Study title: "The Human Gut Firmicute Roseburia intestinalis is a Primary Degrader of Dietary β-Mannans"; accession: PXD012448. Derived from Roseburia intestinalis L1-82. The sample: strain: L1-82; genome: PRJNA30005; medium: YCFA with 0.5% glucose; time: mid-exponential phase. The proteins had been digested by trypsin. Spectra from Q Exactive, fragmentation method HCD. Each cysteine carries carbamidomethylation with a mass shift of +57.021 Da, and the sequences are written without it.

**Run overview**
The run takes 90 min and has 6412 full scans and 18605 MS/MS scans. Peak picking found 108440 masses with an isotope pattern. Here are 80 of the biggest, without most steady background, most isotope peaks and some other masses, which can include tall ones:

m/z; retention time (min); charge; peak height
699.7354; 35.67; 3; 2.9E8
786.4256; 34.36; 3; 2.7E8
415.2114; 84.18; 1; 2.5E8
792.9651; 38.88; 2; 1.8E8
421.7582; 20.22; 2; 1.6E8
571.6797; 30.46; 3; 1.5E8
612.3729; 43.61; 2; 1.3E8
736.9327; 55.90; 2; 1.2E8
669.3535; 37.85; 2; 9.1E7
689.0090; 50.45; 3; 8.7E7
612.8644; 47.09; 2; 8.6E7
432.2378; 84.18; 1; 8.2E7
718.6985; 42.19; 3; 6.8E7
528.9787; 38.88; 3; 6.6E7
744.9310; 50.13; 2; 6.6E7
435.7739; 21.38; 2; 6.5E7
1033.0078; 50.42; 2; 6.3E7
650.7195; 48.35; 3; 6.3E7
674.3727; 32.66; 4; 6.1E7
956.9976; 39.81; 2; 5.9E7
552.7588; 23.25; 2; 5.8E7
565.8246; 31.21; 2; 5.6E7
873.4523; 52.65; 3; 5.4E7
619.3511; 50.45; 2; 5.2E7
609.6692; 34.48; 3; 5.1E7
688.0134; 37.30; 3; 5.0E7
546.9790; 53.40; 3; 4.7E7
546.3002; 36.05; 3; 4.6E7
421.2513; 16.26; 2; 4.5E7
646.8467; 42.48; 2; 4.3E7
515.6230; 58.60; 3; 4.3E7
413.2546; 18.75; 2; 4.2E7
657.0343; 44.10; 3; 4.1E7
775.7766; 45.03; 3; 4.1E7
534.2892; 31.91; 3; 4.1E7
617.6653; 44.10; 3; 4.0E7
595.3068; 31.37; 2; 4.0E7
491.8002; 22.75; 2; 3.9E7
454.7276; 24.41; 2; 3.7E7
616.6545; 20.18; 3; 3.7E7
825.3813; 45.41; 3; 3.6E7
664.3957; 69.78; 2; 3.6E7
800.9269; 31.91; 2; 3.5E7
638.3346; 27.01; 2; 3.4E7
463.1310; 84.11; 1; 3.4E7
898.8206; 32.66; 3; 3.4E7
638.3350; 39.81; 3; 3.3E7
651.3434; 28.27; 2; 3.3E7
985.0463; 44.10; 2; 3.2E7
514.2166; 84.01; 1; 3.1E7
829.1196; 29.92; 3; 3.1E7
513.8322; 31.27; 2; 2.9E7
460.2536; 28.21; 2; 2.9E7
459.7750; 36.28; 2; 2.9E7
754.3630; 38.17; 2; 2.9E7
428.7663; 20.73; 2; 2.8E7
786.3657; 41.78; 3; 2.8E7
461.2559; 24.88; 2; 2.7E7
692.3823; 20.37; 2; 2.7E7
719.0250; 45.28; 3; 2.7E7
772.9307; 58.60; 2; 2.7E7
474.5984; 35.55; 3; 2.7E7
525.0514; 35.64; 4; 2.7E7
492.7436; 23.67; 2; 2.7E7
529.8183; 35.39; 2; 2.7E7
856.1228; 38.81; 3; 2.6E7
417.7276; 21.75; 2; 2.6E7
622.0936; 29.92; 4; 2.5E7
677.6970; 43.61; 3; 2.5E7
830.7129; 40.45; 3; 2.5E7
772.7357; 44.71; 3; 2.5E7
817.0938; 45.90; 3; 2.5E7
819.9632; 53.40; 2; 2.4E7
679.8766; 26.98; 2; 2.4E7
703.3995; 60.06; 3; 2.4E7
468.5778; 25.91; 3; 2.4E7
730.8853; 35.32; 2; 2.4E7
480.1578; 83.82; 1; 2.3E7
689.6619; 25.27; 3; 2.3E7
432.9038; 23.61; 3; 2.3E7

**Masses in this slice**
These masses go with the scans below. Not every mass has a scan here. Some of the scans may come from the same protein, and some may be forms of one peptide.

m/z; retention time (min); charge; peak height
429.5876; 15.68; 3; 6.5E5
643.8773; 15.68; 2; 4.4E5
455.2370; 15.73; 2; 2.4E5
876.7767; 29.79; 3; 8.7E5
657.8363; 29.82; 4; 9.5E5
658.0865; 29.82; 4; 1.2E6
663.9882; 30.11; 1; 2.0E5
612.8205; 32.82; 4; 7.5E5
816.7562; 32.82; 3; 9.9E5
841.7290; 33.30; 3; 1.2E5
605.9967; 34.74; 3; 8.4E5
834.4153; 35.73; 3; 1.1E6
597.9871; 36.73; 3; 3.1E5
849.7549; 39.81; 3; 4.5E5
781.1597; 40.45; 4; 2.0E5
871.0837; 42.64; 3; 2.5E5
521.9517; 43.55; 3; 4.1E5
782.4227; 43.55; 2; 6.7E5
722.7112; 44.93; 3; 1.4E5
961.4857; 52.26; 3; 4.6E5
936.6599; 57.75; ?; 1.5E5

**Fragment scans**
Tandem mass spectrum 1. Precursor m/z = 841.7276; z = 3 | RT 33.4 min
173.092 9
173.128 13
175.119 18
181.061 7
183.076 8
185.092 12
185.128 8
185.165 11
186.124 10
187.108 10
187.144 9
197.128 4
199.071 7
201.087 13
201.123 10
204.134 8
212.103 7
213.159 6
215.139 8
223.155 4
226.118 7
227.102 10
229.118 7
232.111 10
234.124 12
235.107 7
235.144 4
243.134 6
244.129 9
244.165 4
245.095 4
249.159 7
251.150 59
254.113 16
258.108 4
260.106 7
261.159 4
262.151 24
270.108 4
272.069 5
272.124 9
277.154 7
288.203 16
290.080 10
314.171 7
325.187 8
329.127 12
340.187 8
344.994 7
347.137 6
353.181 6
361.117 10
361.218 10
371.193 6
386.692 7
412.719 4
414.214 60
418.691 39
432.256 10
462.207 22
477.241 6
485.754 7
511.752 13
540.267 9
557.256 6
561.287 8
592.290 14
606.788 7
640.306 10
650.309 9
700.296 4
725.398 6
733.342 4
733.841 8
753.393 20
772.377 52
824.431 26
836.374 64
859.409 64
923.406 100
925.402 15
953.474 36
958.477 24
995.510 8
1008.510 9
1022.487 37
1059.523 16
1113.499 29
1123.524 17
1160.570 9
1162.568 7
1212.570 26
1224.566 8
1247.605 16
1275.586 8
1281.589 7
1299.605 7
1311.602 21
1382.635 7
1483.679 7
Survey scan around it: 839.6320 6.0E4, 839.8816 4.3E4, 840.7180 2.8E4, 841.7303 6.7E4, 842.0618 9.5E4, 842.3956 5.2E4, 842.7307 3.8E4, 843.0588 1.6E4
Matches:
1. LHYPELAECVSTTVSPM[+15.9949]CAVSR 99%
Fragment assignments: 175.119 = y1; 262.151 = y2; 361.218 = y3; 432.256 = y4; 592.290 = y5; 836.374 = y7; 418.691 = y7++; 923.406 = y8; 462.207 = y8++; 1123.524 = y10; 1224.566 = y11; 1311.602 = y12; 251.150 = b2; 414.214 = b3; 640.306 = b5; 753.393 = b6; 824.431 = b7; 412.719 = b7++; 953.474 = b8; 477.241 = b8++; 1113.499 = b9; 557.256 = b9++; 1212.570 = b10; 606.788 = b10++; 1299.605 = b11; 650.309 = b11++; 772.377 = y7-CH4SO; 386.692 = y7-CH4SO++; 859.409 = y8-CH4SO; 958.477 = y9-CH4SO; 1059.523 = y10-CH4SO; 1160.570 = y11-CH4SO; 1247.605 = y12-CH4SO; 1281.589 = b11-H2O; 1382.635 = b12-H2O; 1483.679 = b13-H2O; 223.155 = a2; 725.398 = a6; 173.092 = internal AE-CO; 173.128 = internal TV-CO; 183.076 = internal AE-H2O; 185.092 = internal SP; 185.128 = internal LA; 187.108 = internal VS; 201.087 = internal AE; 201.123 = internal TV; 215.139 = internal EL-CO; 227.102 = internal PE; 232.111 = internal CV-CO; 243.134 = internal EL; 245.095 = internal PM[+15.9949]; 260.106 = internal CV; 272.069 = internal EC-H2O; 290.080 = internal EC; 314.171 = internal ELA; 329.127 = internal CVS-H2O; 340.187 = internal PEL; 347.137 = internal CVS; 361.117 = internal AEC; 540.267 = internal PELAE; 700.296 = internal PELAEC

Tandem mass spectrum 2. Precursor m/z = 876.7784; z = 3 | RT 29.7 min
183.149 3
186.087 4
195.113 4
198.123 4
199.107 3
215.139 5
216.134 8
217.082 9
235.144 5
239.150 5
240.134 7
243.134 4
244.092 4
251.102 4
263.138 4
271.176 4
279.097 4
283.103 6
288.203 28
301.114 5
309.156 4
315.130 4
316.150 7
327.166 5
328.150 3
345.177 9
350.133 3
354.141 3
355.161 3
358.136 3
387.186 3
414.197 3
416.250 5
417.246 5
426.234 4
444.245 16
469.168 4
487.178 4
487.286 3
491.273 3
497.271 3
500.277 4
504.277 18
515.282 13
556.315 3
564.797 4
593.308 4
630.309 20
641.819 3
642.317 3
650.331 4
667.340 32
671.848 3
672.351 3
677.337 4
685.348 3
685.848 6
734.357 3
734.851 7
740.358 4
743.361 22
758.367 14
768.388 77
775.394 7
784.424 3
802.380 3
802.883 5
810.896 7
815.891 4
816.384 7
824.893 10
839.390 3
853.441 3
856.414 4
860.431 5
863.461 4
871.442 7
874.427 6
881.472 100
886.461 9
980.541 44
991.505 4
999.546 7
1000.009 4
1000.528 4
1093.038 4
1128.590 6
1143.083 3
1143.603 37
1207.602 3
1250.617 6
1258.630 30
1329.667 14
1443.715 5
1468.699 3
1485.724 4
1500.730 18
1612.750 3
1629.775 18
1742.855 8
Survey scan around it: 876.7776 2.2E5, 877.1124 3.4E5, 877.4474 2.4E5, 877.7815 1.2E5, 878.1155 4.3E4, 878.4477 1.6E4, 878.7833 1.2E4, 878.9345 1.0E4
Matches:
1. KSEVADQKIEGNADYVLTYSEIR 99%
Fragment assignments: 288.203 = y2; 417.246 = y3; 504.277 = y4; 667.340 = y5; 768.388 = y6; 881.472 = y7; 980.541 = y8; 1143.603 = y9; 1258.630 = y10; 1329.667 = y11; 1443.715 = y12; 1500.730 = y13; 1629.775 = y14; 1742.855 = y15; 1000.009 = y17++; 1093.038 = y19++; 1250.617 = y22++; 216.134 = b2; 345.177 = b3; 444.245 = b4; 515.282 = b5; 630.309 = b6; 758.367 = b7; 886.461 = b8; 999.546 = b9; 500.277 = b9++; 1128.590 = b10; 564.797 = b10++; 593.308 = b11++; 650.331 = b12++; 685.848 = b13++; 1485.724 = b14; 743.361 = b14++; 824.893 = b15++; 874.427 = b16++; 271.176 = y2-NH3; 863.461 = y7-H2O; 1612.750 = y14-NH3; 991.505 = y17-NH3++; 198.123 = b2-H2O; 199.107 = b2-NH3; 327.166 = b3-H2O; 328.150 = b3-NH3; 426.234 = b4-H2O; 497.271 = b5-H2O; 740.358 = b7-H2O; 491.273 = b9-H2O++; 641.819 = b12-NH3++; 677.337 = b13-NH3++; 1468.699 = b14-NH3; 734.357 = b14-H2O++; 734.851 = b14-NH3++; 815.891 = b15-H2O++; 816.384 = b15-NH3++; 416.250 = a4; 487.286 = a5; 186.087 = internal NA; 215.139 = internal LT; 217.082 = internal SE; 235.144 = internal YV-CO; 243.134 = internal IE; 244.092 = internal DQ; 251.102 = internal YS; 263.138 = internal YV; 279.097 = internal DY; 283.103 = internal EGN-H2O; 301.114 = internal EGN; 315.130 = internal ADQ; 316.150 = internal SEV; 350.133 = internal ADY; 358.136 = internal GNAD; 387.186 = internal SEVA; 414.197 = internal VADQ; 642.317 = b12-NH3++ iso1

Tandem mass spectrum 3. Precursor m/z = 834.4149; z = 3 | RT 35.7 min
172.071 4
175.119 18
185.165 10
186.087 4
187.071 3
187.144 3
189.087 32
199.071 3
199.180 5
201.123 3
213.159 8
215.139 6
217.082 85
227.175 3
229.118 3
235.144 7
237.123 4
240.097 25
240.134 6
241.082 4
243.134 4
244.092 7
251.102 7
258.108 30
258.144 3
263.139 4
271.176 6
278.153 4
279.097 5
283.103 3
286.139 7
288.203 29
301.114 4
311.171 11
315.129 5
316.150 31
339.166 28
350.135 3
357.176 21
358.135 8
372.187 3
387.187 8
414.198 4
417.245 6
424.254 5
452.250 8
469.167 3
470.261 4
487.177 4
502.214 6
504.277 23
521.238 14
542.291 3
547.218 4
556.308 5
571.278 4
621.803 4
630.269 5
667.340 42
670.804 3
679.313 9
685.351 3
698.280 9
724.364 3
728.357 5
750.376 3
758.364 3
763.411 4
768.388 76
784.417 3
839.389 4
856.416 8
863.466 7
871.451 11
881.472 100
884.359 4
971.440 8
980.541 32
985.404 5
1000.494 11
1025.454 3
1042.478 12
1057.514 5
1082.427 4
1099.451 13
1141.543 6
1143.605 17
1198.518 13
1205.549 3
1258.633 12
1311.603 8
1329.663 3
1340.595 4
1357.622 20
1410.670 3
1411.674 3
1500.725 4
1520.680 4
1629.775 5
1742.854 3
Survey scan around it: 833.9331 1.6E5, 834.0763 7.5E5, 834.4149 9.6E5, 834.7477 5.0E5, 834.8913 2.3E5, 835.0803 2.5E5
Matches:
1. SEVADQKIEGNADYVLTYSEIR as its M+1 isotope 99%
Fragment assignments: 175.119 = y1; 288.203 = y2; 417.245 = y3; 504.277 = y4; 667.340 = y5; 768.388 = y6; 881.472 = y7; 980.541 = y8; 1143.605 = y9; 1258.633 = y10; 1329.663 = y11; 1500.725 = y13; 1629.775 = y14; 1742.854 = y15; 217.082 = b2; 316.150 = b3; 387.187 = b4; 502.214 = b5; 630.269 = b6; 758.364 = b7; 871.451 = b8; 1000.494 = b9; 1057.514 = b10; 621.803 = b12++; 1357.622 = b13; 679.313 = b13++; 1520.680 = b14; 271.176 = y2-NH3; 750.376 = y6-H2O; 863.466 = y7-H2O; 199.071 = b2-H2O; 1340.595 = b13-NH3; 670.804 = b13-NH3++; 189.087 = a2; 172.071 = internal GN; 185.165 = internal VL-CO; 186.087 = internal NA; 187.071 = internal AD; 187.144 = internal LT-CO; 201.123 = internal EV-CO; 213.159 = internal VL; 215.139 = internal LT; 229.118 = internal EV; 235.144 = internal YV-CO; 243.134 = internal IE; 244.092 = internal DQ; 251.102 = internal YS; 263.139 = internal YV; 279.097 = internal DY; 283.103 = internal EGN-H2O; 286.139 = internal VAD; 301.114 = internal EGN; 315.129 = internal ADQ; 350.135 = internal ADY; 358.135 = internal GNAD; 372.187 = internal DQK; 414.198 = internal VADQ

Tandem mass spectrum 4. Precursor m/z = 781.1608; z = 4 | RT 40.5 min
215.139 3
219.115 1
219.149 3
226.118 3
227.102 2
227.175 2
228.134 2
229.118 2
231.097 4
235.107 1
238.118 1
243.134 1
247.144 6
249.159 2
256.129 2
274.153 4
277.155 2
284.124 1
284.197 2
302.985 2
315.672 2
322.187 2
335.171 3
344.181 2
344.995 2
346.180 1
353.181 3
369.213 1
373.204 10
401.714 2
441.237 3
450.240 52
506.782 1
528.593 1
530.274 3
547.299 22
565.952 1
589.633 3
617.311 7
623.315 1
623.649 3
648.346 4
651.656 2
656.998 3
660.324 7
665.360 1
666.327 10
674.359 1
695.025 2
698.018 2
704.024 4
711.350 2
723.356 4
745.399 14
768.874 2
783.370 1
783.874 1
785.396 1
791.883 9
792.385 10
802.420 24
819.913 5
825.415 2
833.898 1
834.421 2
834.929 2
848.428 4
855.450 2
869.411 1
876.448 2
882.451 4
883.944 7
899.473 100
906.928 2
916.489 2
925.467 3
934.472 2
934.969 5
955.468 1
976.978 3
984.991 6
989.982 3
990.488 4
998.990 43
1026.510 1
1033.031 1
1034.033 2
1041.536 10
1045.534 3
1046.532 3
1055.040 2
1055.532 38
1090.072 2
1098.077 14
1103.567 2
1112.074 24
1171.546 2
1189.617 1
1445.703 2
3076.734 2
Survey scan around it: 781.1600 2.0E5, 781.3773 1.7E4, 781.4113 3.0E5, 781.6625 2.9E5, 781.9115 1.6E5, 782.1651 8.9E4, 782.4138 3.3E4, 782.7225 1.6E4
Matches:
1. LAFEGRLEEERDHIATELIPGPTPQFR 99%
Fragment assignments: 322.187 = y2; 547.299 = y4; 274.153 = y4++; 648.346 = y5; 745.399 = y6; 373.204 = y6++; 802.420 = y7; 401.714 = y7++; 899.473 = y8; 506.782 = y9++; 1103.567 = y19++; 674.359 = b6; 916.489 = b8; 1045.534 = b9; 1445.703 = b12; 723.356 = b12++; 791.883 = b13++; 848.428 = b14++; 565.952 = b14+++; 883.944 = b15++; 589.633 = b15+++; 934.472 = b16++; 623.315 = b16+++; 998.990 = b17++; 666.327 = b17+++; 1055.532 = b18++; 704.024 = b18+++; 1112.074 = b19++; 530.274 = y4-NH3; 315.672 = y5-H2O++; 785.396 = y7-NH3; 882.451 = y8-NH3; 441.237 = y8-H2O++; 783.370 = b13-NH3++; 925.467 = b16-H2O++; 989.982 = b17-H2O++; 1046.532 = b18-H2O++; 215.139 = internal LE-CO; 219.115 = internal AF; 226.118 = internal PQ; 227.175 = internal LI; 231.097 = internal TE; 238.118 = internal GPT-H2O; 243.134 = internal LE; 256.129 = internal GPT; 344.181 = internal TEL; 353.181 = internal PGPT; 623.649 = b16+++ iso1; 783.874 = b13-NH3++ iso1; 792.385 = b13++ iso1; 934.969 = b16++ iso1; 990.488 = b17-H2O++ iso1

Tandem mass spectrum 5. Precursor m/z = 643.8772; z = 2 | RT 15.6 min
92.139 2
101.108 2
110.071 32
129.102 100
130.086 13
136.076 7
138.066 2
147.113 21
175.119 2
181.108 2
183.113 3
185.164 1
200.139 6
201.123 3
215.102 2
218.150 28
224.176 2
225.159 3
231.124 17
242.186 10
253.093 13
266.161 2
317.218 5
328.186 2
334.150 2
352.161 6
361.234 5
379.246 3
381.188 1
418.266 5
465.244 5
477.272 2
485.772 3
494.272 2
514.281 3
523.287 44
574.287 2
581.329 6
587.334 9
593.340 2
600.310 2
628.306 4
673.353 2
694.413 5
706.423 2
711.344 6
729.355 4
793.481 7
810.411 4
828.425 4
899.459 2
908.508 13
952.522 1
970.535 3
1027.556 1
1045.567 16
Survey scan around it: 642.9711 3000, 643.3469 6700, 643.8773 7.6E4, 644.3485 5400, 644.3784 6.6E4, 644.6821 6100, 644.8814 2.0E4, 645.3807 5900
Matches:
1. IKHDVLYTVAK 99%
Fragment assignments: 147.113 = y1; 218.150 = y2; 317.218 = y3; 418.266 = y4; 581.329 = y5; 694.413 = y6; 793.481 = y7; 908.508 = y8; 1045.567 = y9; 523.287 = y9++; 587.334 = y10++; 242.186 = b2; 379.246 = b3; 494.272 = b4; 593.340 = b5; 706.423 = b6; 970.535 = b8; 485.772 = b8++; 129.102 = y1-H2O; 130.086 = y1-NH3; 200.139 = y2-H2O; 201.123 = y2-NH3; 1027.556 = y9-H2O; 514.281 = y9-H2O++; 224.176 = b2-H2O; 225.159 = b2-NH3; 361.234 = b3-H2O; 952.522 = b8-H2O; 215.102 = internal DV; 253.093 = internal HD; 266.161 = internal KH; 328.186 = internal DVL; 352.161 = internal HDV; 381.188 = internal KHD; 465.244 = internal HDVL; 477.272 = internal VLYT; 101.108 = imm(K); 110.071 = imm(H); 136.076 = imm(Y)

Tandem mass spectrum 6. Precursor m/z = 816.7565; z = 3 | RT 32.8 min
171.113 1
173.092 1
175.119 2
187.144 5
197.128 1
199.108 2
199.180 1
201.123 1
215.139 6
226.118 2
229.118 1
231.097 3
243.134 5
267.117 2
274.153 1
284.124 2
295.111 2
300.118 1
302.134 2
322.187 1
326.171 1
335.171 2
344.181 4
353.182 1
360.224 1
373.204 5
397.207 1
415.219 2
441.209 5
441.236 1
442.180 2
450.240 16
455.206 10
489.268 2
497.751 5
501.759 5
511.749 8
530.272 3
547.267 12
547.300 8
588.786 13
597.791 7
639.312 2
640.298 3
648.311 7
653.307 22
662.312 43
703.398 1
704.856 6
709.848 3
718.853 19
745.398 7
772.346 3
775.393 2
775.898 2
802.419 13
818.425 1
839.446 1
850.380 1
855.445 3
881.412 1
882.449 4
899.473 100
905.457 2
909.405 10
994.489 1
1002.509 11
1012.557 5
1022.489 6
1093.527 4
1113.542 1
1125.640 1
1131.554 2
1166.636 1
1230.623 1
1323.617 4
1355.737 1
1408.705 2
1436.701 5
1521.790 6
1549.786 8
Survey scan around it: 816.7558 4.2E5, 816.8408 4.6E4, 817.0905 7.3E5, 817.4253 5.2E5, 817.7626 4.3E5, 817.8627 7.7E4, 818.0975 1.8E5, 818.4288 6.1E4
Relative to scan 4, the neutral mass is about 673.37 Da lighter. The peaks in common include scan 4's y2, y4, y4++, y6, y6++, y7 and y8. Shifted by that mass, divided by the ion's charge: that scan's b12 to 772.346 (b6 here), b13++ to 455.206 (b7++ here), b14++ to 511.749 (b8++ here), b15++ to 547.267 (b9++ here), b16++ to 597.791 (b10++ here).
Matches:
1. LEEERDHIATELIPGPTPQFR 99%
Fragment assignments: 175.119 = y1; 322.187 = y2; 547.300 = y4; 274.153 = y4++; 745.398 = y6; 373.204 = y6++; 802.419 = y7; 899.473 = y8; 1012.557 = y9; 1125.640 = y10; 1355.737 = y12; 243.134 = b2; 772.346 = b6; 909.405 = b7; 455.206 = b7++; 1022.489 = b8; 511.749 = b8++; 1093.527 = b9; 547.267 = b9++; 597.791 = b10++; 1323.617 = b11; 662.312 = b11++; 1436.701 = b12; 718.853 = b12++; 1549.786 = b13; 775.393 = b13++; 530.272 = y4-NH3; 882.449 = y8-NH3; 441.236 = y8-H2O++; 639.312 = b5-H2O; 640.298 = b5-NH3; 588.786 = b10-H2O++; 653.307 = b11-H2O++; 709.848 = b12-H2O++; 215.139 = a2; 344.181 = a3; 881.412 = a7; 994.489 = a8; 1408.705 = a12; 1521.790 = a13; 171.113 = internal PT-CO; 173.092 = internal AT; 199.108 = internal PT; 226.118 = internal PQ; 231.097 = internal TE; 284.124 = internal ATE-H2O; 302.134 = internal ATE; 353.182 = internal PGPT; 415.219 = internal IATE; 775.898 = b13++ iso1

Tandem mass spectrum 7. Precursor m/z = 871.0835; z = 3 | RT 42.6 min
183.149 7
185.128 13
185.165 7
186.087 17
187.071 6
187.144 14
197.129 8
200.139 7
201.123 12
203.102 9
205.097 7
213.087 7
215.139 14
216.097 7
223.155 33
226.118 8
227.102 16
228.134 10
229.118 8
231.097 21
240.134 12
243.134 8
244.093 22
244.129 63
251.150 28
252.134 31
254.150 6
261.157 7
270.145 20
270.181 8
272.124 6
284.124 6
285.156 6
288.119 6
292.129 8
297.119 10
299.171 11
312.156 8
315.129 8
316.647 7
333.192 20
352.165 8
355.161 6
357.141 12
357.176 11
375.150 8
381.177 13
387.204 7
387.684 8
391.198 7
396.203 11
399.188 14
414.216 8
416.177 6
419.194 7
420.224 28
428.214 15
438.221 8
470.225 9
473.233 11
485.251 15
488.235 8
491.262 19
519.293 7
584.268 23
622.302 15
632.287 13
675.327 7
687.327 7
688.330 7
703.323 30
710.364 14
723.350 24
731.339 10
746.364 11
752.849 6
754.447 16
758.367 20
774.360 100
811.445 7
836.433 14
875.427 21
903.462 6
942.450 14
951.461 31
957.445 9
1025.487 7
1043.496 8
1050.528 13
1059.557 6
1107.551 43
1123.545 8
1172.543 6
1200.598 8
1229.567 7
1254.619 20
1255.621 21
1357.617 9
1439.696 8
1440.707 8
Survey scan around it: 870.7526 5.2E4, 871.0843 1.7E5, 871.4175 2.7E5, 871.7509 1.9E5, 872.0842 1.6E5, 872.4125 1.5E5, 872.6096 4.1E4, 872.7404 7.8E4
Matches:
1. HIYAM[+15.9949]AAPATEGQFGVDITMASWK 99%
Fragment assignments: 333.192 = y2; 420.224 = y3; 491.262 = y4; 622.302 = y5; 723.350 = y6; 836.433 = y7; 951.461 = y8; 1050.528 = y9; 1107.551 = y10; 1254.619 = y11; 1439.696 = y13; 251.150 = b2; 414.216 = b3; 485.251 = b4; 632.287 = b5; 316.647 = b5++; 703.323 = b6; 352.165 = b6++; 774.360 = b7; 387.684 = b7++; 942.450 = b9; 1043.496 = b10; 1172.543 = b11; 1229.567 = b12; 1357.617 = b13; 752.849 = b14++; 396.203 = b3-H2O; 710.364 = b7-CH4SO; 1025.487 = b10-H2O; 223.155 = a2; 675.327 = a6; 746.364 = a7; 186.087 = internal GQ; 187.071 = internal EG; 187.144 = internal IT-CO; 197.129 = internal IT-H2O; 201.123 = internal DI-CO; 203.102 = internal TE-CO; 205.097 = internal FG; 213.087 = internal TE-H2O; 215.139 = internal IT; 229.118 = internal DI; 231.097 = internal TE; 240.134 = internal AAP; 252.134 = internal PAT-H2O; 270.145 = internal PAT; 272.124 = internal GVD; 288.119 = internal TEG; 297.119 = internal EGQ-H2O; 315.129 = internal EGQ; 399.188 = internal PATE; 416.177 = internal TEGQ; 419.194 = internal FGVD; 584.268 = internal PATEGQ; 1255.621 = y11 iso1; 1440.707 = y13 iso1

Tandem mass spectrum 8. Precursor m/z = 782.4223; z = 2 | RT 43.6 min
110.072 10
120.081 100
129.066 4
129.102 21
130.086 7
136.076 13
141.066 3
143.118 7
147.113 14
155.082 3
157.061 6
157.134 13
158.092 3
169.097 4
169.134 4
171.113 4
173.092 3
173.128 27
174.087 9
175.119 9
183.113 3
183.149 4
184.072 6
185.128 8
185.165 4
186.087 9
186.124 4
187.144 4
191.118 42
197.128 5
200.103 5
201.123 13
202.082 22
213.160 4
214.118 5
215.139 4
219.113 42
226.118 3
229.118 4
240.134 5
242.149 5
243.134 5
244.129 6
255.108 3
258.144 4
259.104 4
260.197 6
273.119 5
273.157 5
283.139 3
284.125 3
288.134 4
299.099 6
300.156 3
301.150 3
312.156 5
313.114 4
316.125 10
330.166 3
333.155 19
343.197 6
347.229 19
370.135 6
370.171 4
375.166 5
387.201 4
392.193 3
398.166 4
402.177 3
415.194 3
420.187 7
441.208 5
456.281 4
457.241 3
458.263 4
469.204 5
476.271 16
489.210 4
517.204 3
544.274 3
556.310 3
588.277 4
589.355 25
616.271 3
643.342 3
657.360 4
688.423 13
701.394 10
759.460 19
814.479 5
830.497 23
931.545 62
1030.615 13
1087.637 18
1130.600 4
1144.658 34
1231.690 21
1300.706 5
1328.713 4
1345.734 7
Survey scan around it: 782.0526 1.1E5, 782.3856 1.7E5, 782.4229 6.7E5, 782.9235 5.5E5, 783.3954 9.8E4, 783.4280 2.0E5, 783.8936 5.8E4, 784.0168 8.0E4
Matches:
1. FANSGGVTAAVLESLK 99%
Fragment assignments: 147.113 = y1; 260.197 = y2; 347.229 = y3; 476.271 = y4; 589.355 = y5; 688.423 = y6; 759.460 = y7; 830.497 = y8; 931.545 = y9; 1030.615 = y10; 1087.637 = y11; 1144.658 = y12; 1231.690 = y13; 1345.734 = y14; 219.113 = b2; 333.155 = b3; 420.187 = b4; 129.102 = y1-H2O; 130.086 = y1-NH3; 458.263 = y4-H2O; 1328.713 = y14-NH3; 316.125 = b3-NH3; 402.177 = b4-H2O; 517.204 = b6-NH3; 616.271 = b7-NH3; 191.118 = a2; 392.193 = a4; 143.118 = internal AV-CO; 155.082 = internal TA-H2O; 158.092 = internal AN-CO; 171.113 = internal AV; 173.092 = internal TA; 173.128 = internal VT-CO; 174.087 = internal NS-CO; 183.113 = internal VT-H2O; 184.072 = internal NS-H2O; 185.165 = internal VL-CO; 186.087 = internal AN; 201.123 = internal VT; 202.082 = internal NS; 213.160 = internal VL; 214.118 = internal GGV; 215.139 = internal LE-CO; 226.118 = internal TAA-H2O; 240.134 = internal GVT-H2O; 242.149 = internal AAV; 243.134 = internal LE; 244.129 = internal TAA; 255.108 = internal ANS-H2O; 258.144 = internal GVT; 259.104 = internal NSG; 273.119 = internal ANS; 301.150 = internal SGGV; 312.156 = internal LES-H2O; 330.166 = internal LES; 343.197 = internal VTAA; 120.081 = imm(F)

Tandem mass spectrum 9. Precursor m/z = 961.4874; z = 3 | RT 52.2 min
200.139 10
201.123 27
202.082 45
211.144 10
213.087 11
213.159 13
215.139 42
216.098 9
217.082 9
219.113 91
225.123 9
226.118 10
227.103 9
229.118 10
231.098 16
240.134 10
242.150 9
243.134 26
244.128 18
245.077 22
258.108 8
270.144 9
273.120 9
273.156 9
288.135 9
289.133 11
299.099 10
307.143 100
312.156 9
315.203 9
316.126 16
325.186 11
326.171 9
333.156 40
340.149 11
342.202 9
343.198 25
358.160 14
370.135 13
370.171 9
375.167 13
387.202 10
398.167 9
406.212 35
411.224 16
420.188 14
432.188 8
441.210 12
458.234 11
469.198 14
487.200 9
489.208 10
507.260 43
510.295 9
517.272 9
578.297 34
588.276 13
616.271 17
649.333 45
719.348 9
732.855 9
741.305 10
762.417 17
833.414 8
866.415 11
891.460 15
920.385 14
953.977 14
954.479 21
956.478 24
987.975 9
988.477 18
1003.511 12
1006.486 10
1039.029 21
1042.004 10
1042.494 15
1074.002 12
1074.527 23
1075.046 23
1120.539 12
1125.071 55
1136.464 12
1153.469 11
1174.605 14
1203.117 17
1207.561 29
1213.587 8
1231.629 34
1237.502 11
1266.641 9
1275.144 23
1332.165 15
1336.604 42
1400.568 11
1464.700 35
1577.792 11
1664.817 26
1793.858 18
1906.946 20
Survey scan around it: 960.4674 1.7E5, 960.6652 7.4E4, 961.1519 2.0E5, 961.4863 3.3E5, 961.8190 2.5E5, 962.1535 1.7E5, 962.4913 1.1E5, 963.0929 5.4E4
Matches:
1. FANSGGVTAAVLESLKESNDEIAATVCK as its M+1 isotope 99%
Fragment assignments: 307.143 = y2; 406.212 = y3; 507.260 = y4; 578.297 = y5; 649.333 = y6; 762.417 = y7; 891.460 = y8; 1006.486 = y9; 1120.539 = y10; 1207.561 = y11; 1336.604 = y12; 1464.700 = y13; 732.855 = y13++; 1577.792 = y14; 1664.817 = y15; 1793.858 = y16; 1906.946 = y17; 953.977 = y17++; 1003.511 = y18++; 1039.029 = y19++; 1125.071 = y21++; 1174.605 = y22++; 1203.117 = y23++; 1231.629 = y24++; 1275.144 = y25++; 1332.165 = y26++; 219.113 = b2; 333.156 = b3; 420.188 = b4; 289.133 = y2-H2O; 988.477 = y9-H2O; 316.126 = b3-NH3; 616.271 = b7-NH3; 201.123 = internal VT; 202.082 = internal NS; 213.159 = internal VL; 215.139 = internal LE-CO; 217.082 = internal ES; 225.123 = internal LE-H2O; 226.118 = internal TAA-H2O; 242.150 = internal AAV; 243.134 = internal LE; 244.128 = internal TAA; 245.077 = internal DE; 273.120 = internal ANS; 340.149 = internal DEI-H2O; 342.202 = internal VLE; 343.198 = internal VTAA; 358.160 = internal DEI; 432.188 = internal ATVC; 954.479 = y17++ iso1

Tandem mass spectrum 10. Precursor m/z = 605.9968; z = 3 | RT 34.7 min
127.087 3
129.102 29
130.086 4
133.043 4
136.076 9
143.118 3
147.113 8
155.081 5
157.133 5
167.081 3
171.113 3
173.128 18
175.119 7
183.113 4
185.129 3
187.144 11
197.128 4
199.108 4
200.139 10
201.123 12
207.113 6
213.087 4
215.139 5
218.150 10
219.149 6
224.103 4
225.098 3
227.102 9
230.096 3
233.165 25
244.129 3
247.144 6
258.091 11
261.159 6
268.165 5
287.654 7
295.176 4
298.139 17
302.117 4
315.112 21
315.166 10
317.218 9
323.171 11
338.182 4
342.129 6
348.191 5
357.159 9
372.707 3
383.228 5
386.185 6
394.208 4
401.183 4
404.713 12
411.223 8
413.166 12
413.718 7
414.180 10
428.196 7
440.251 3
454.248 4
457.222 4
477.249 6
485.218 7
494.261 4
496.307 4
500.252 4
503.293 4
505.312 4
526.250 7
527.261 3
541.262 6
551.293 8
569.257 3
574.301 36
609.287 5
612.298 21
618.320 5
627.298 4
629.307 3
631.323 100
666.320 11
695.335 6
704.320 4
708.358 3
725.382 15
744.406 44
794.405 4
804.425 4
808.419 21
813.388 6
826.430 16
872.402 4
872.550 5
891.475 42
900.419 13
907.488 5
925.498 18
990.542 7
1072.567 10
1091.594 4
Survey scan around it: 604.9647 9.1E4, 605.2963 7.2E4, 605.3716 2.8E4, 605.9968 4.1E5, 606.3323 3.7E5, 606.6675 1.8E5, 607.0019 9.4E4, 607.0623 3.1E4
Matches:
1. AKDPEAITVFIGPCVAK 99%
Fragment assignments: 147.113 = y1; 218.150 = y2; 317.218 = y3; 477.249 = y4; 574.301 = y5; 287.654 = y5++; 631.323 = y6; 744.406 = y7; 372.707 = y7++; 891.475 = y8; 990.542 = y9; 1091.594 = y10; 200.139 = b2; 315.166 = b3; 541.262 = b5; 612.298 = b6; 725.382 = b7; 826.430 = b8; 413.718 = b8++; 925.498 = b9; 1072.567 = b10; 129.102 = y1-H2O; 130.086 = y1-NH3; 201.123 = y2-NH3; 183.113 = b2-NH3; 298.139 = b3-NH3; 394.208 = b4-H2O; 708.358 = b7-NH3; 808.419 = b8-H2O; 404.713 = b8-H2O++; 907.488 = b9-H2O; 454.248 = b9-H2O++; 127.087 = internal GP-CO; 143.118 = internal IG-CO; 155.081 = internal GP; 157.133 = internal AI-CO; 171.113 = internal IG; 185.129 = internal AI; 187.144 = internal IT-CO; 197.128 = internal IT-H2O; 199.108 = internal PE-CO; 213.087 = internal DP; 215.139 = internal IT; 219.149 = internal VF-CO; 227.102 = internal PE; 230.096 = internal PC-CO; 233.165 = internal FI-CO; 244.129 = internal KD; 247.144 = internal VF; 258.091 = internal PC; 261.159 = internal FI; 268.165 = internal IGP; 315.112 = internal GPC; 342.129 = internal DPE; 348.191 = internal TVF; 357.159 = internal PCV; 411.223 = internal PEAI; 413.166 = internal DPEA; 414.180 = internal GPCV; 428.196 = internal IGPC; 133.043 = imm(C(cam))

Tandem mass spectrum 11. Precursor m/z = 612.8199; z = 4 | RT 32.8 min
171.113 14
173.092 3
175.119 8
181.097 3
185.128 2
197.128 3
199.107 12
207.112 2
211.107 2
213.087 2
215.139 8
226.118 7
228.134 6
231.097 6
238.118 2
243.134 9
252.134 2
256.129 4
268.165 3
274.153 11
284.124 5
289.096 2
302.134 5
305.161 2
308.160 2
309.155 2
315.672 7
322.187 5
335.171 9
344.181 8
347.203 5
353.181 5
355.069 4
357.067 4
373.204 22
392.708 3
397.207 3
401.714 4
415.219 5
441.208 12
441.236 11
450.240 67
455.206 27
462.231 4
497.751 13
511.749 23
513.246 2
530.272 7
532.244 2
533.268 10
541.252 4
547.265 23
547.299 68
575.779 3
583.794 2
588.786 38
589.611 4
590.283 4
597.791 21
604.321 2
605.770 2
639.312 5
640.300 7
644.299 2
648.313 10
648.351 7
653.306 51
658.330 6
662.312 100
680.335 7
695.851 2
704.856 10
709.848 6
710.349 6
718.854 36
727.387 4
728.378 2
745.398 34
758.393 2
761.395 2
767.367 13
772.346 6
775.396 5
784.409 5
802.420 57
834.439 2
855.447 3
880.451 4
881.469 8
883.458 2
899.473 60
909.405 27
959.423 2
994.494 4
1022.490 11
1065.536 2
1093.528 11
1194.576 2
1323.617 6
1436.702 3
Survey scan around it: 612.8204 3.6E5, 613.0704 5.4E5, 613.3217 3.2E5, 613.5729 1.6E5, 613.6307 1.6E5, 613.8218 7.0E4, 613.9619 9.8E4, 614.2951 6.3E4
The same neutral mass as scan 6, in a different charge state and at about the same time. Shared peaks include that scan's y1, y2, y4, y4++, y6, y6++, y7 and y8.
Matches:
1. LEEERDHIATELIPGPTPQFR 99%
Fragment assignments: 175.119 = y1; 322.187 = y2; 547.299 = y4; 274.153 = y4++; 648.351 = y5; 745.398 = y6; 373.204 = y6++; 802.420 = y7; 401.714 = y7++; 899.473 = y8; 243.134 = b2; 772.346 = b6; 909.405 = b7; 455.206 = b7++; 1022.490 = b8; 511.749 = b8++; 1093.528 = b9; 547.265 = b9++; 1194.576 = b10; 597.791 = b10++; 1323.617 = b11; 662.312 = b11++; 1436.702 = b12; 718.854 = b12++; 775.396 = b13++; 305.161 = y2-NH3; 530.272 = y4-NH3; 315.672 = y5-H2O++; 727.387 = y6-H2O; 728.378 = y6-NH3; 784.409 = y7-H2O; 392.708 = y7-H2O++; 881.469 = y8-H2O; 441.236 = y8-H2O++; 639.312 = b5-H2O; 640.300 = b5-NH3; 588.786 = b10-H2O++; 653.306 = b11-H2O++; 709.848 = b12-H2O++; 215.139 = a2; 344.181 = a3; 994.494 = a8; 1065.536 = a9; 171.113 = internal PT-CO; 173.092 = internal AT; 181.097 = internal PT-H2O; 185.128 = internal IA; 199.107 = internal PT; 213.087 = internal TE-H2O; 226.118 = internal PQ; 231.097 = internal TE; 238.118 = internal GPT-H2O; 252.134 = internal PGP; 256.129 = internal GPT; 268.165 = internal IPG; 284.124 = internal ATE-H2O; 302.134 = internal ATE; 353.181 = internal PGPT; 415.219 = internal IATE; 710.349 = b12-H2O++ iso1
Looks chimeric with: INVNTECQLSFADATR, charge 3, m/z 613.63; its peaks: 228.134 = b2; 347.203 = y3; 462.231 = y4; 533.268 = y5; 680.335 = y6; 767.367 = y7; 880.451 = y8; 959.423 = b8

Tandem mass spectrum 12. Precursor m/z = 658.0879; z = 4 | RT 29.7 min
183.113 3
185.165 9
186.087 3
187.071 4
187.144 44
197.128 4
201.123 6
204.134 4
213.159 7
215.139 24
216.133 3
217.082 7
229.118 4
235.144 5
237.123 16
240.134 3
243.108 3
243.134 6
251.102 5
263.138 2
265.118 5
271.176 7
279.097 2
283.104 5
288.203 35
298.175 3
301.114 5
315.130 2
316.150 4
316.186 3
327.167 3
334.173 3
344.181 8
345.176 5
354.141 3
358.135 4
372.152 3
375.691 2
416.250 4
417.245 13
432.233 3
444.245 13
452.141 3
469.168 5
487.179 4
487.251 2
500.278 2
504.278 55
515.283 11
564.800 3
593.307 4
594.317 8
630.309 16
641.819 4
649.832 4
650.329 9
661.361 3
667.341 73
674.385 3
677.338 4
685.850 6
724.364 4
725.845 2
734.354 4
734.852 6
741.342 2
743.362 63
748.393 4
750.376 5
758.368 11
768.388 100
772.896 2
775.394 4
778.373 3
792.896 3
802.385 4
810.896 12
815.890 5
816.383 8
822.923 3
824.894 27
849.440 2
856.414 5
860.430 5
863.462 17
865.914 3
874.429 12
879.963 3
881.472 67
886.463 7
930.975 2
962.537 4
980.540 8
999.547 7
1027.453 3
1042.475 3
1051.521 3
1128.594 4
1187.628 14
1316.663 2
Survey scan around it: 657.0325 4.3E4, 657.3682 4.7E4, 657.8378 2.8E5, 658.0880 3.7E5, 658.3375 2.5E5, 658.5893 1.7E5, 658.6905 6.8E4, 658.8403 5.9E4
Matches:
1. KSEVADQKIEGNADYVLTYSEIR as its M+1 isotope 99%
Fragment assignments: 288.203 = y2; 417.245 = y3; 504.278 = y4; 667.341 = y5; 334.173 = y5++; 768.388 = y6; 881.472 = y7; 980.540 = y8; 216.133 = b2; 345.176 = b3; 444.245 = b4; 515.283 = b5; 630.309 = b6; 758.368 = b7; 886.463 = b8; 999.547 = b9; 500.278 = b9++; 1128.594 = b10; 564.800 = b10++; 593.307 = b11++; 650.329 = b12++; 685.850 = b13++; 743.362 = b14++; 824.894 = b15++; 874.429 = b16++; 930.975 = b17++; 271.176 = y2-NH3; 487.251 = y4-NH3; 750.376 = y6-H2O; 375.691 = y6-H2O++; 863.462 = y7-H2O; 432.233 = y7-H2O++; 962.537 = y8-H2O; 327.167 = b3-H2O; 741.342 = b7-NH3; 641.819 = b12-NH3++; 677.338 = b13-NH3++; 734.354 = b14-H2O++; 734.852 = b14-NH3++; 815.890 = b15-H2O++; 816.383 = b15-NH3++; 865.914 = b16-NH3++; 416.250 = a4; 185.165 = internal VL-CO; 186.087 = internal NA; 187.071 = internal AD; 187.144 = internal LT-CO; 197.128 = internal LT-H2O; 201.123 = internal EV-CO; 213.159 = internal VL; 215.139 = internal LT; 217.082 = internal SE; 229.118 = internal EV; 235.144 = internal YV-CO; 237.123 = internal TY-CO; 243.108 = internal GNA; 243.134 = internal IE; 251.102 = internal YS; 263.138 = internal YV; 265.118 = internal TY; 279.097 = internal DY; 283.104 = internal EGN-H2O; 301.114 = internal EGN; 315.130 = internal ADQ; 316.150 = internal SEV; 358.135 = internal GNAD; 372.152 = internal EGNA

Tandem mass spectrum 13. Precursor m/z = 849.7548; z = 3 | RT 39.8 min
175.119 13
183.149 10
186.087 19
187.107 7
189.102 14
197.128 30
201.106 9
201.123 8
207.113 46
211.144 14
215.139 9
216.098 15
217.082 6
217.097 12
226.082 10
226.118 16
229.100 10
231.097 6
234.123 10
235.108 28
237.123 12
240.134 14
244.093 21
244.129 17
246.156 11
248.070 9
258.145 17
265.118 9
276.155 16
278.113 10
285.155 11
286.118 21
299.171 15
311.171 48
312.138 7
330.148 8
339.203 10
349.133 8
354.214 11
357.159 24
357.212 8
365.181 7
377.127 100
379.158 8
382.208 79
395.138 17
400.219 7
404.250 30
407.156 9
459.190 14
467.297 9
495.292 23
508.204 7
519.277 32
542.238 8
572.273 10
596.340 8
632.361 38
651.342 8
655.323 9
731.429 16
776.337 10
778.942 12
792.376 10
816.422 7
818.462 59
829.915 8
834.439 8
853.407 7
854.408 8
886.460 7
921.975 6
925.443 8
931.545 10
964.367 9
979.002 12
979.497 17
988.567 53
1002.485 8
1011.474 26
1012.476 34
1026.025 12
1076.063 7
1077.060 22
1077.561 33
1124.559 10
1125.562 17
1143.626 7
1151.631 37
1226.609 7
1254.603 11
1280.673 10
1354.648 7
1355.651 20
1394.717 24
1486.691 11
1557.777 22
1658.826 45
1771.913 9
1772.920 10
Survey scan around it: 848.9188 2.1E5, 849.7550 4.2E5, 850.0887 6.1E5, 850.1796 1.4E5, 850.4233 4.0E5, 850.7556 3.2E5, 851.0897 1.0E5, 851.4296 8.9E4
Matches:
1. FSCPVNAITYNEYGISVIDKEK 99%
Fragment assignments: 276.155 = y2; 404.250 = y3; 519.277 = y4; 632.361 = y5; 731.429 = y6; 818.462 = y7; 931.545 = y8; 988.567 = y9; 1151.631 = y10; 1280.673 = y11; 1394.717 = y12; 1557.777 = y13; 1658.826 = y14; 829.915 = y14++; 1771.913 = y15; 886.460 = y15++; 921.975 = y16++; 979.002 = y17++; 1077.060 = y19++; 235.108 = b2; 395.138 = b3; 776.337 = b7; 258.145 = y2-H2O; 357.212 = y6-H2O++; 217.097 = b2-H2O; 377.127 = b3-H2O; 207.113 = a2; 186.087 = internal NA; 187.107 = internal SV; 197.128 = internal PV; 201.123 = internal IS; 215.139 = internal IT; 216.098 = internal NE-CO; 226.082 = internal NE-H2O; 237.123 = internal TY-CO; 244.093 = internal NE; 244.129 = internal DK; 248.070 = internal SC; 265.118 = internal TY; 278.113 = internal YN; 285.155 = internal VNA; 299.171 = internal NAI; 311.171 = internal PVN; 357.159 = internal CPV; 379.158 = internal TYN; 382.208 = internal PVNA; 400.219 = internal NAIT; 407.156 = internal YNE; 495.292 = internal PVNAI; 508.204 = internal TYNE; 596.340 = internal PVNAIT; 979.497 = y17++ iso1; 1077.561 = y19++ iso1; 1772.920 = y15 iso1

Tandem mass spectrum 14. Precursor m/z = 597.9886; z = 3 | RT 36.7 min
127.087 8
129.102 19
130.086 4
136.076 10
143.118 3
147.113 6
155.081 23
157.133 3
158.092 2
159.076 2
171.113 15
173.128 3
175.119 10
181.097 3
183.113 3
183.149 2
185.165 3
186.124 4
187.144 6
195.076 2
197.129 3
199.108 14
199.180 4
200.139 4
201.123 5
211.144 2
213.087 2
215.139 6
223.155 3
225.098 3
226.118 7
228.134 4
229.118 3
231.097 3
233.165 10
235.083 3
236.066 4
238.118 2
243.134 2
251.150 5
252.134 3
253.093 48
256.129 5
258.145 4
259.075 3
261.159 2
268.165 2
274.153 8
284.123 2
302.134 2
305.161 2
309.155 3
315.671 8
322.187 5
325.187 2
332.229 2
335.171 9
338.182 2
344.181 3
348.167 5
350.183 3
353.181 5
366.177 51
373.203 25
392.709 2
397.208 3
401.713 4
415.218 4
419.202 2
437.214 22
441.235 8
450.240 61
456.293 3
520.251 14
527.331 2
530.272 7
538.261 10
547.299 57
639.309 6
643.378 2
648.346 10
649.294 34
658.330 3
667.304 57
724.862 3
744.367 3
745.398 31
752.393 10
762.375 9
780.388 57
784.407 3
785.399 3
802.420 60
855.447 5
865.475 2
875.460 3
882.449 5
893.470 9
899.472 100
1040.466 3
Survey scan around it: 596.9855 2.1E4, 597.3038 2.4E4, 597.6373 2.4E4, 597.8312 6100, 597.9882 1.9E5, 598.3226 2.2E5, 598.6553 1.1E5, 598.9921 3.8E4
Compared with scan 6, the neutral mass is about 656.30 Da lighter. The peaks in common include that scan's y1, y2, y4, y4++, y6, y6++, y7 and y8. Shifted by that mass: scan 6's b8 to 366.177 (b3 here), b9 to 437.214 (b4 here), b11 to 667.304 (b6 here), b12 to 780.388 (b7 here), b13 to 893.470 (b8 here).
Matches:
1. DHIATELIPGPTPQFR 99%
Fragment assignments: 175.119 = y1; 322.187 = y2; 547.299 = y4; 274.153 = y4++; 648.346 = y5; 745.398 = y6; 373.203 = y6++; 802.420 = y7; 401.713 = y7++; 899.472 = y8; 253.093 = b2; 366.177 = b3; 437.214 = b4; 538.261 = b5; 667.304 = b6; 780.388 = b7; 893.470 = b8; 158.092 = y1-NH3; 305.161 = y2-NH3; 530.272 = y4-NH3; 315.671 = y5-H2O++; 784.407 = y7-H2O; 785.399 = y7-NH3; 392.709 = y7-H2O++; 882.449 = y8-NH3; 441.235 = y8-H2O++; 235.083 = b2-H2O; 348.167 = b3-H2O; 419.202 = b4-H2O; 520.251 = b5-H2O; 649.294 = b6-H2O; 762.375 = b7-H2O; 875.460 = b8-H2O; 225.098 = a2; 338.182 = a3; 639.309 = a6; 752.393 = a7; 865.475 = a8; 127.087 = internal PG-CO; 155.081 = internal PG; 171.113 = internal PT-CO; 181.097 = internal PT-H2O; 183.149 = internal IP-CO; 199.108 = internal PT; 211.144 = internal IP; 213.087 = internal TE-H2O; 215.139 = internal EL-CO; 223.155 = internal HI-CO; 226.118 = internal PQ; 231.097 = internal TE; 238.118 = internal GPT-H2O; 243.134 = internal EL; 251.150 = internal HI; 252.134 = internal PGP; 256.129 = internal GPT; 268.165 = internal IPG; 284.123 = internal ATE-H2O; 302.134 = internal ATE; 344.181 = internal TEL; 353.181 = internal PGPT; 415.218 = internal IATE

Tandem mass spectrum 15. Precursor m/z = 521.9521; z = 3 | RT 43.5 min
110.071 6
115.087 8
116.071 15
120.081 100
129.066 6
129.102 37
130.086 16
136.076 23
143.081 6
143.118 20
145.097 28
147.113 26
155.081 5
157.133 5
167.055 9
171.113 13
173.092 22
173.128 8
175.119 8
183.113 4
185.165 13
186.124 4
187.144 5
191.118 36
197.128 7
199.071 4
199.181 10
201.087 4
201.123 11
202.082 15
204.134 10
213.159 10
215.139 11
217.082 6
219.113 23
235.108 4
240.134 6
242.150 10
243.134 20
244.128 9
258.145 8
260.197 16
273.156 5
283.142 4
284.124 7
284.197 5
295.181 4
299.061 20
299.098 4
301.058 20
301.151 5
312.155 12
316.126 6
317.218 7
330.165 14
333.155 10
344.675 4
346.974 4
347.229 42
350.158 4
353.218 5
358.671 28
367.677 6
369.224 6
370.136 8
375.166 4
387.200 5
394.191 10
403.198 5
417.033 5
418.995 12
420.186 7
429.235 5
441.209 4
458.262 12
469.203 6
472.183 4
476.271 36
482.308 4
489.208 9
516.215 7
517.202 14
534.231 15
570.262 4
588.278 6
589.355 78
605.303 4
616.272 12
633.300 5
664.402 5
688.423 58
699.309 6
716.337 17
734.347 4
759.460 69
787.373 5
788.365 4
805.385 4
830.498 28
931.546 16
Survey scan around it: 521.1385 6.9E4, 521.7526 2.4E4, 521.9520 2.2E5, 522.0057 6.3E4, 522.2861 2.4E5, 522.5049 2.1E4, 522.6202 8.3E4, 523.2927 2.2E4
Same neutral mass as scan 8, at another charge and at about the same time. Recurring here: scan 8's y2, y3, y4, y5, y6, y7, y8 and y9.
Matches:
1. FANSGGVTAAVLESLK 99%
Fragment assignments: 147.113 = y1; 260.197 = y2; 347.229 = y3; 476.271 = y4; 589.355 = y5; 295.181 = y5++; 688.423 = y6; 759.460 = y7; 830.498 = y8; 931.546 = y9; 219.113 = b2; 333.155 = b3; 420.186 = b4; 534.231 = b6; 633.300 = b7; 734.347 = b8; 805.385 = b9; 129.102 = y1-H2O; 130.086 = y1-NH3; 458.262 = y4-H2O; 316.126 = b3-NH3; 516.215 = b6-H2O; 517.202 = b6-NH3; 616.272 = b7-NH3; 716.337 = b8-H2O; 787.373 = b9-H2O; 191.118 = a2; 605.303 = a7; 115.087 = internal AA-CO; 143.081 = internal AA; 143.118 = internal AV-CO; 145.097 = internal TA-CO; 155.081 = internal TA-H2O; 171.113 = internal AV; 173.092 = internal TA; 173.128 = internal VT-CO; 183.113 = internal VT-H2O; 185.165 = internal VL-CO; 199.071 = internal ES-H2O; 201.123 = internal VT; 202.082 = internal NS; 213.159 = internal VL; 215.139 = internal LE-CO; 217.082 = internal ES; 240.134 = internal GVT-H2O; 242.150 = internal AAV; 243.134 = internal LE; 244.128 = internal TAA; 258.145 = internal GVT; 284.197 = internal AVL; 301.151 = internal SGGV; 312.155 = internal LES-H2O; 330.165 = internal LES; 429.235 = internal VLES; 120.081 = imm(F)

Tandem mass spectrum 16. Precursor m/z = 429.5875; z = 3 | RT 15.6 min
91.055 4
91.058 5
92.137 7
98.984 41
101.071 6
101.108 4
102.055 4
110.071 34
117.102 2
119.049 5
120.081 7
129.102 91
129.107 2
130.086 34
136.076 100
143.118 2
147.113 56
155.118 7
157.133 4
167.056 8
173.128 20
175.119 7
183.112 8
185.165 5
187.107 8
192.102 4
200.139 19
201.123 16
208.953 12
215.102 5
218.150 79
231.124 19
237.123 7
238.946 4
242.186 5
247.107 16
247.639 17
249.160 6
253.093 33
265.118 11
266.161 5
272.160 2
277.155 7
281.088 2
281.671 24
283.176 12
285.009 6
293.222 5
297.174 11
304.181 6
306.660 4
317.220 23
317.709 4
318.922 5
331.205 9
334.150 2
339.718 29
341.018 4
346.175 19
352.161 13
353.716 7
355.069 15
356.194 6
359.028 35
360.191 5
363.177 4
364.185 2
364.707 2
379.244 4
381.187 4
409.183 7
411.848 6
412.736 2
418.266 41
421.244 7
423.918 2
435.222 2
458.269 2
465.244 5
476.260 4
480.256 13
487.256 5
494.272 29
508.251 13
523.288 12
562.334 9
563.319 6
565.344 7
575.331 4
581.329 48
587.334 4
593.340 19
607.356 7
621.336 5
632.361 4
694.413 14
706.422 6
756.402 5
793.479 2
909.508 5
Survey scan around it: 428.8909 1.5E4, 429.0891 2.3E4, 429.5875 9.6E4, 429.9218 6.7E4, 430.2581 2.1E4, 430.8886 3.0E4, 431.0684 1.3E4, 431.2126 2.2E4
The same neutral mass as scan 5, at another charge and at about the same time. The peaks in common include scan 5's y2, y3, y4, y5, y6, y7, y9++ and y10++.
Matches:
1. IKHDVLYTVAK 99%
Fragment assignments: 147.113 = y1; 218.150 = y2; 317.220 = y3; 418.266 = y4; 581.329 = y5; 694.413 = y6; 793.479 = y7; 523.288 = y9++; 587.334 = y10++; 242.186 = b2; 379.244 = b3; 494.272 = b4; 247.639 = b4++; 593.340 = b5; 297.174 = b5++; 706.422 = b6; 353.716 = b6++; 129.102 = y1-H2O; 130.086 = y1-NH3; 200.139 = y2-H2O; 201.123 = y2-NH3; 563.319 = y5-H2O; 476.260 = b4-H2O; 575.331 = b5-H2O; 565.344 = a5; 187.107 = internal DV-CO; 215.102 = internal DV; 237.123 = internal YT-CO; 247.107 = internal YT-H2O; 249.160 = internal LY-CO; 253.093 = internal HD; 265.118 = internal YT; 266.161 = internal KH; 272.160 = internal TVA; 277.155 = internal LY; 346.175 = internal YTV-H2O; 352.161 = internal HDV; 364.185 = internal YTV; 381.187 = internal KHD; 435.222 = internal YTVA; 465.244 = internal HDVL; 480.256 = internal KHDV; 101.108 = imm(K); 110.071 = imm(H); 136.076 = imm(Y)

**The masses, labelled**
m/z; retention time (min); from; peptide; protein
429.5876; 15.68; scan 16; IKHDVLYTVAK; Iron hydrogenase 1 (A0AAQ2Z6R5)
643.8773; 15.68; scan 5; IKHDVLYTVAK; Iron hydrogenase 1 (A0AAQ2Z6R5)
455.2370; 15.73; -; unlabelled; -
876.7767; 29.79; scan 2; KSEVADQKIEGNADYVLTYSEIR; Iron hydrogenase 1 (A0AAQ2Z6R5)
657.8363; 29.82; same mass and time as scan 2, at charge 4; KSEVADQKIEGNADYVLTYSEIR; Iron hydrogenase 1 (A0AAQ2Z6R5)
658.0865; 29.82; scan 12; KSEVADQKIEGNADYVLTYSEIR as its M+1 isotope; Iron hydrogenase 1 (A0AAQ2Z6R5)
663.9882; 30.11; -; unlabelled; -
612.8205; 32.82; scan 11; LEEERDHIATELIPGPTPQFR; Iron hydrogenase 1 (A0AAQ2Z6R5)
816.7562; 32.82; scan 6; LEEERDHIATELIPGPTPQFR; Iron hydrogenase 1 (A0AAQ2Z6R5)
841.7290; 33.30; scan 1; LHYPELAECVSTTVSPM[+15.9949]CAVSR; Iron hydrogenase 1 (A0AAQ2Z6R5)
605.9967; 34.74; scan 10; AKDPEAITVFIGPCVAK; Iron hydrogenase 1 (A0AAQ2Z6R5)
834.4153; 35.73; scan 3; SEVADQKIEGNADYVLTYSEIR as its M+1 isotope; Iron hydrogenase 1 (A0AAQ2Z6R5)
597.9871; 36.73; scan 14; DHIATELIPGPTPQFR; Iron hydrogenase 1 (A0AAQ2Z6R5)
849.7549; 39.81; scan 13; FSCPVNAITYNEYGISVIDKEK; Iron hydrogenase 1 (A0AAQ2Z6R5)
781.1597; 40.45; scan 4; LAFEGRLEEERDHIATELIPGPTPQFR; Iron hydrogenase 1 (A0AAQ2Z6R5)
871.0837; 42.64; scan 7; HIYAM[+15.9949]AAPATEGQFGVDITMASWK; Iron hydrogenase 1 (A0AAQ2Z6R5)
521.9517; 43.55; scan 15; FANSGGVTAAVLESLK; Iron hydrogenase 1 (A0AAQ2Z6R5)
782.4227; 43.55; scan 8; FANSGGVTAAVLESLK; Iron hydrogenase 1 (A0AAQ2Z6R5)
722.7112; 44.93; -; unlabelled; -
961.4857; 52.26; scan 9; FANSGGVTAAVLESLKESNDEIAATVCK as its M+1 isotope; Iron hydrogenase 1 (A0AAQ2Z6R5)
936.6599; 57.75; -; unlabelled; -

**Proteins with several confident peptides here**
- Scans 1, 2, 3, 4, 5, 6, 7, 8, 9, 10, 11, 12, 13, 14, 15 and 16: 12 peptides of Iron hydrogenase 1 (RIL182_02332, A0AAQ2Z6R5). These scans cover residues 10-47, 154-175, 209-232, 285-306, 310-349 and 376-403 of its 482 residues.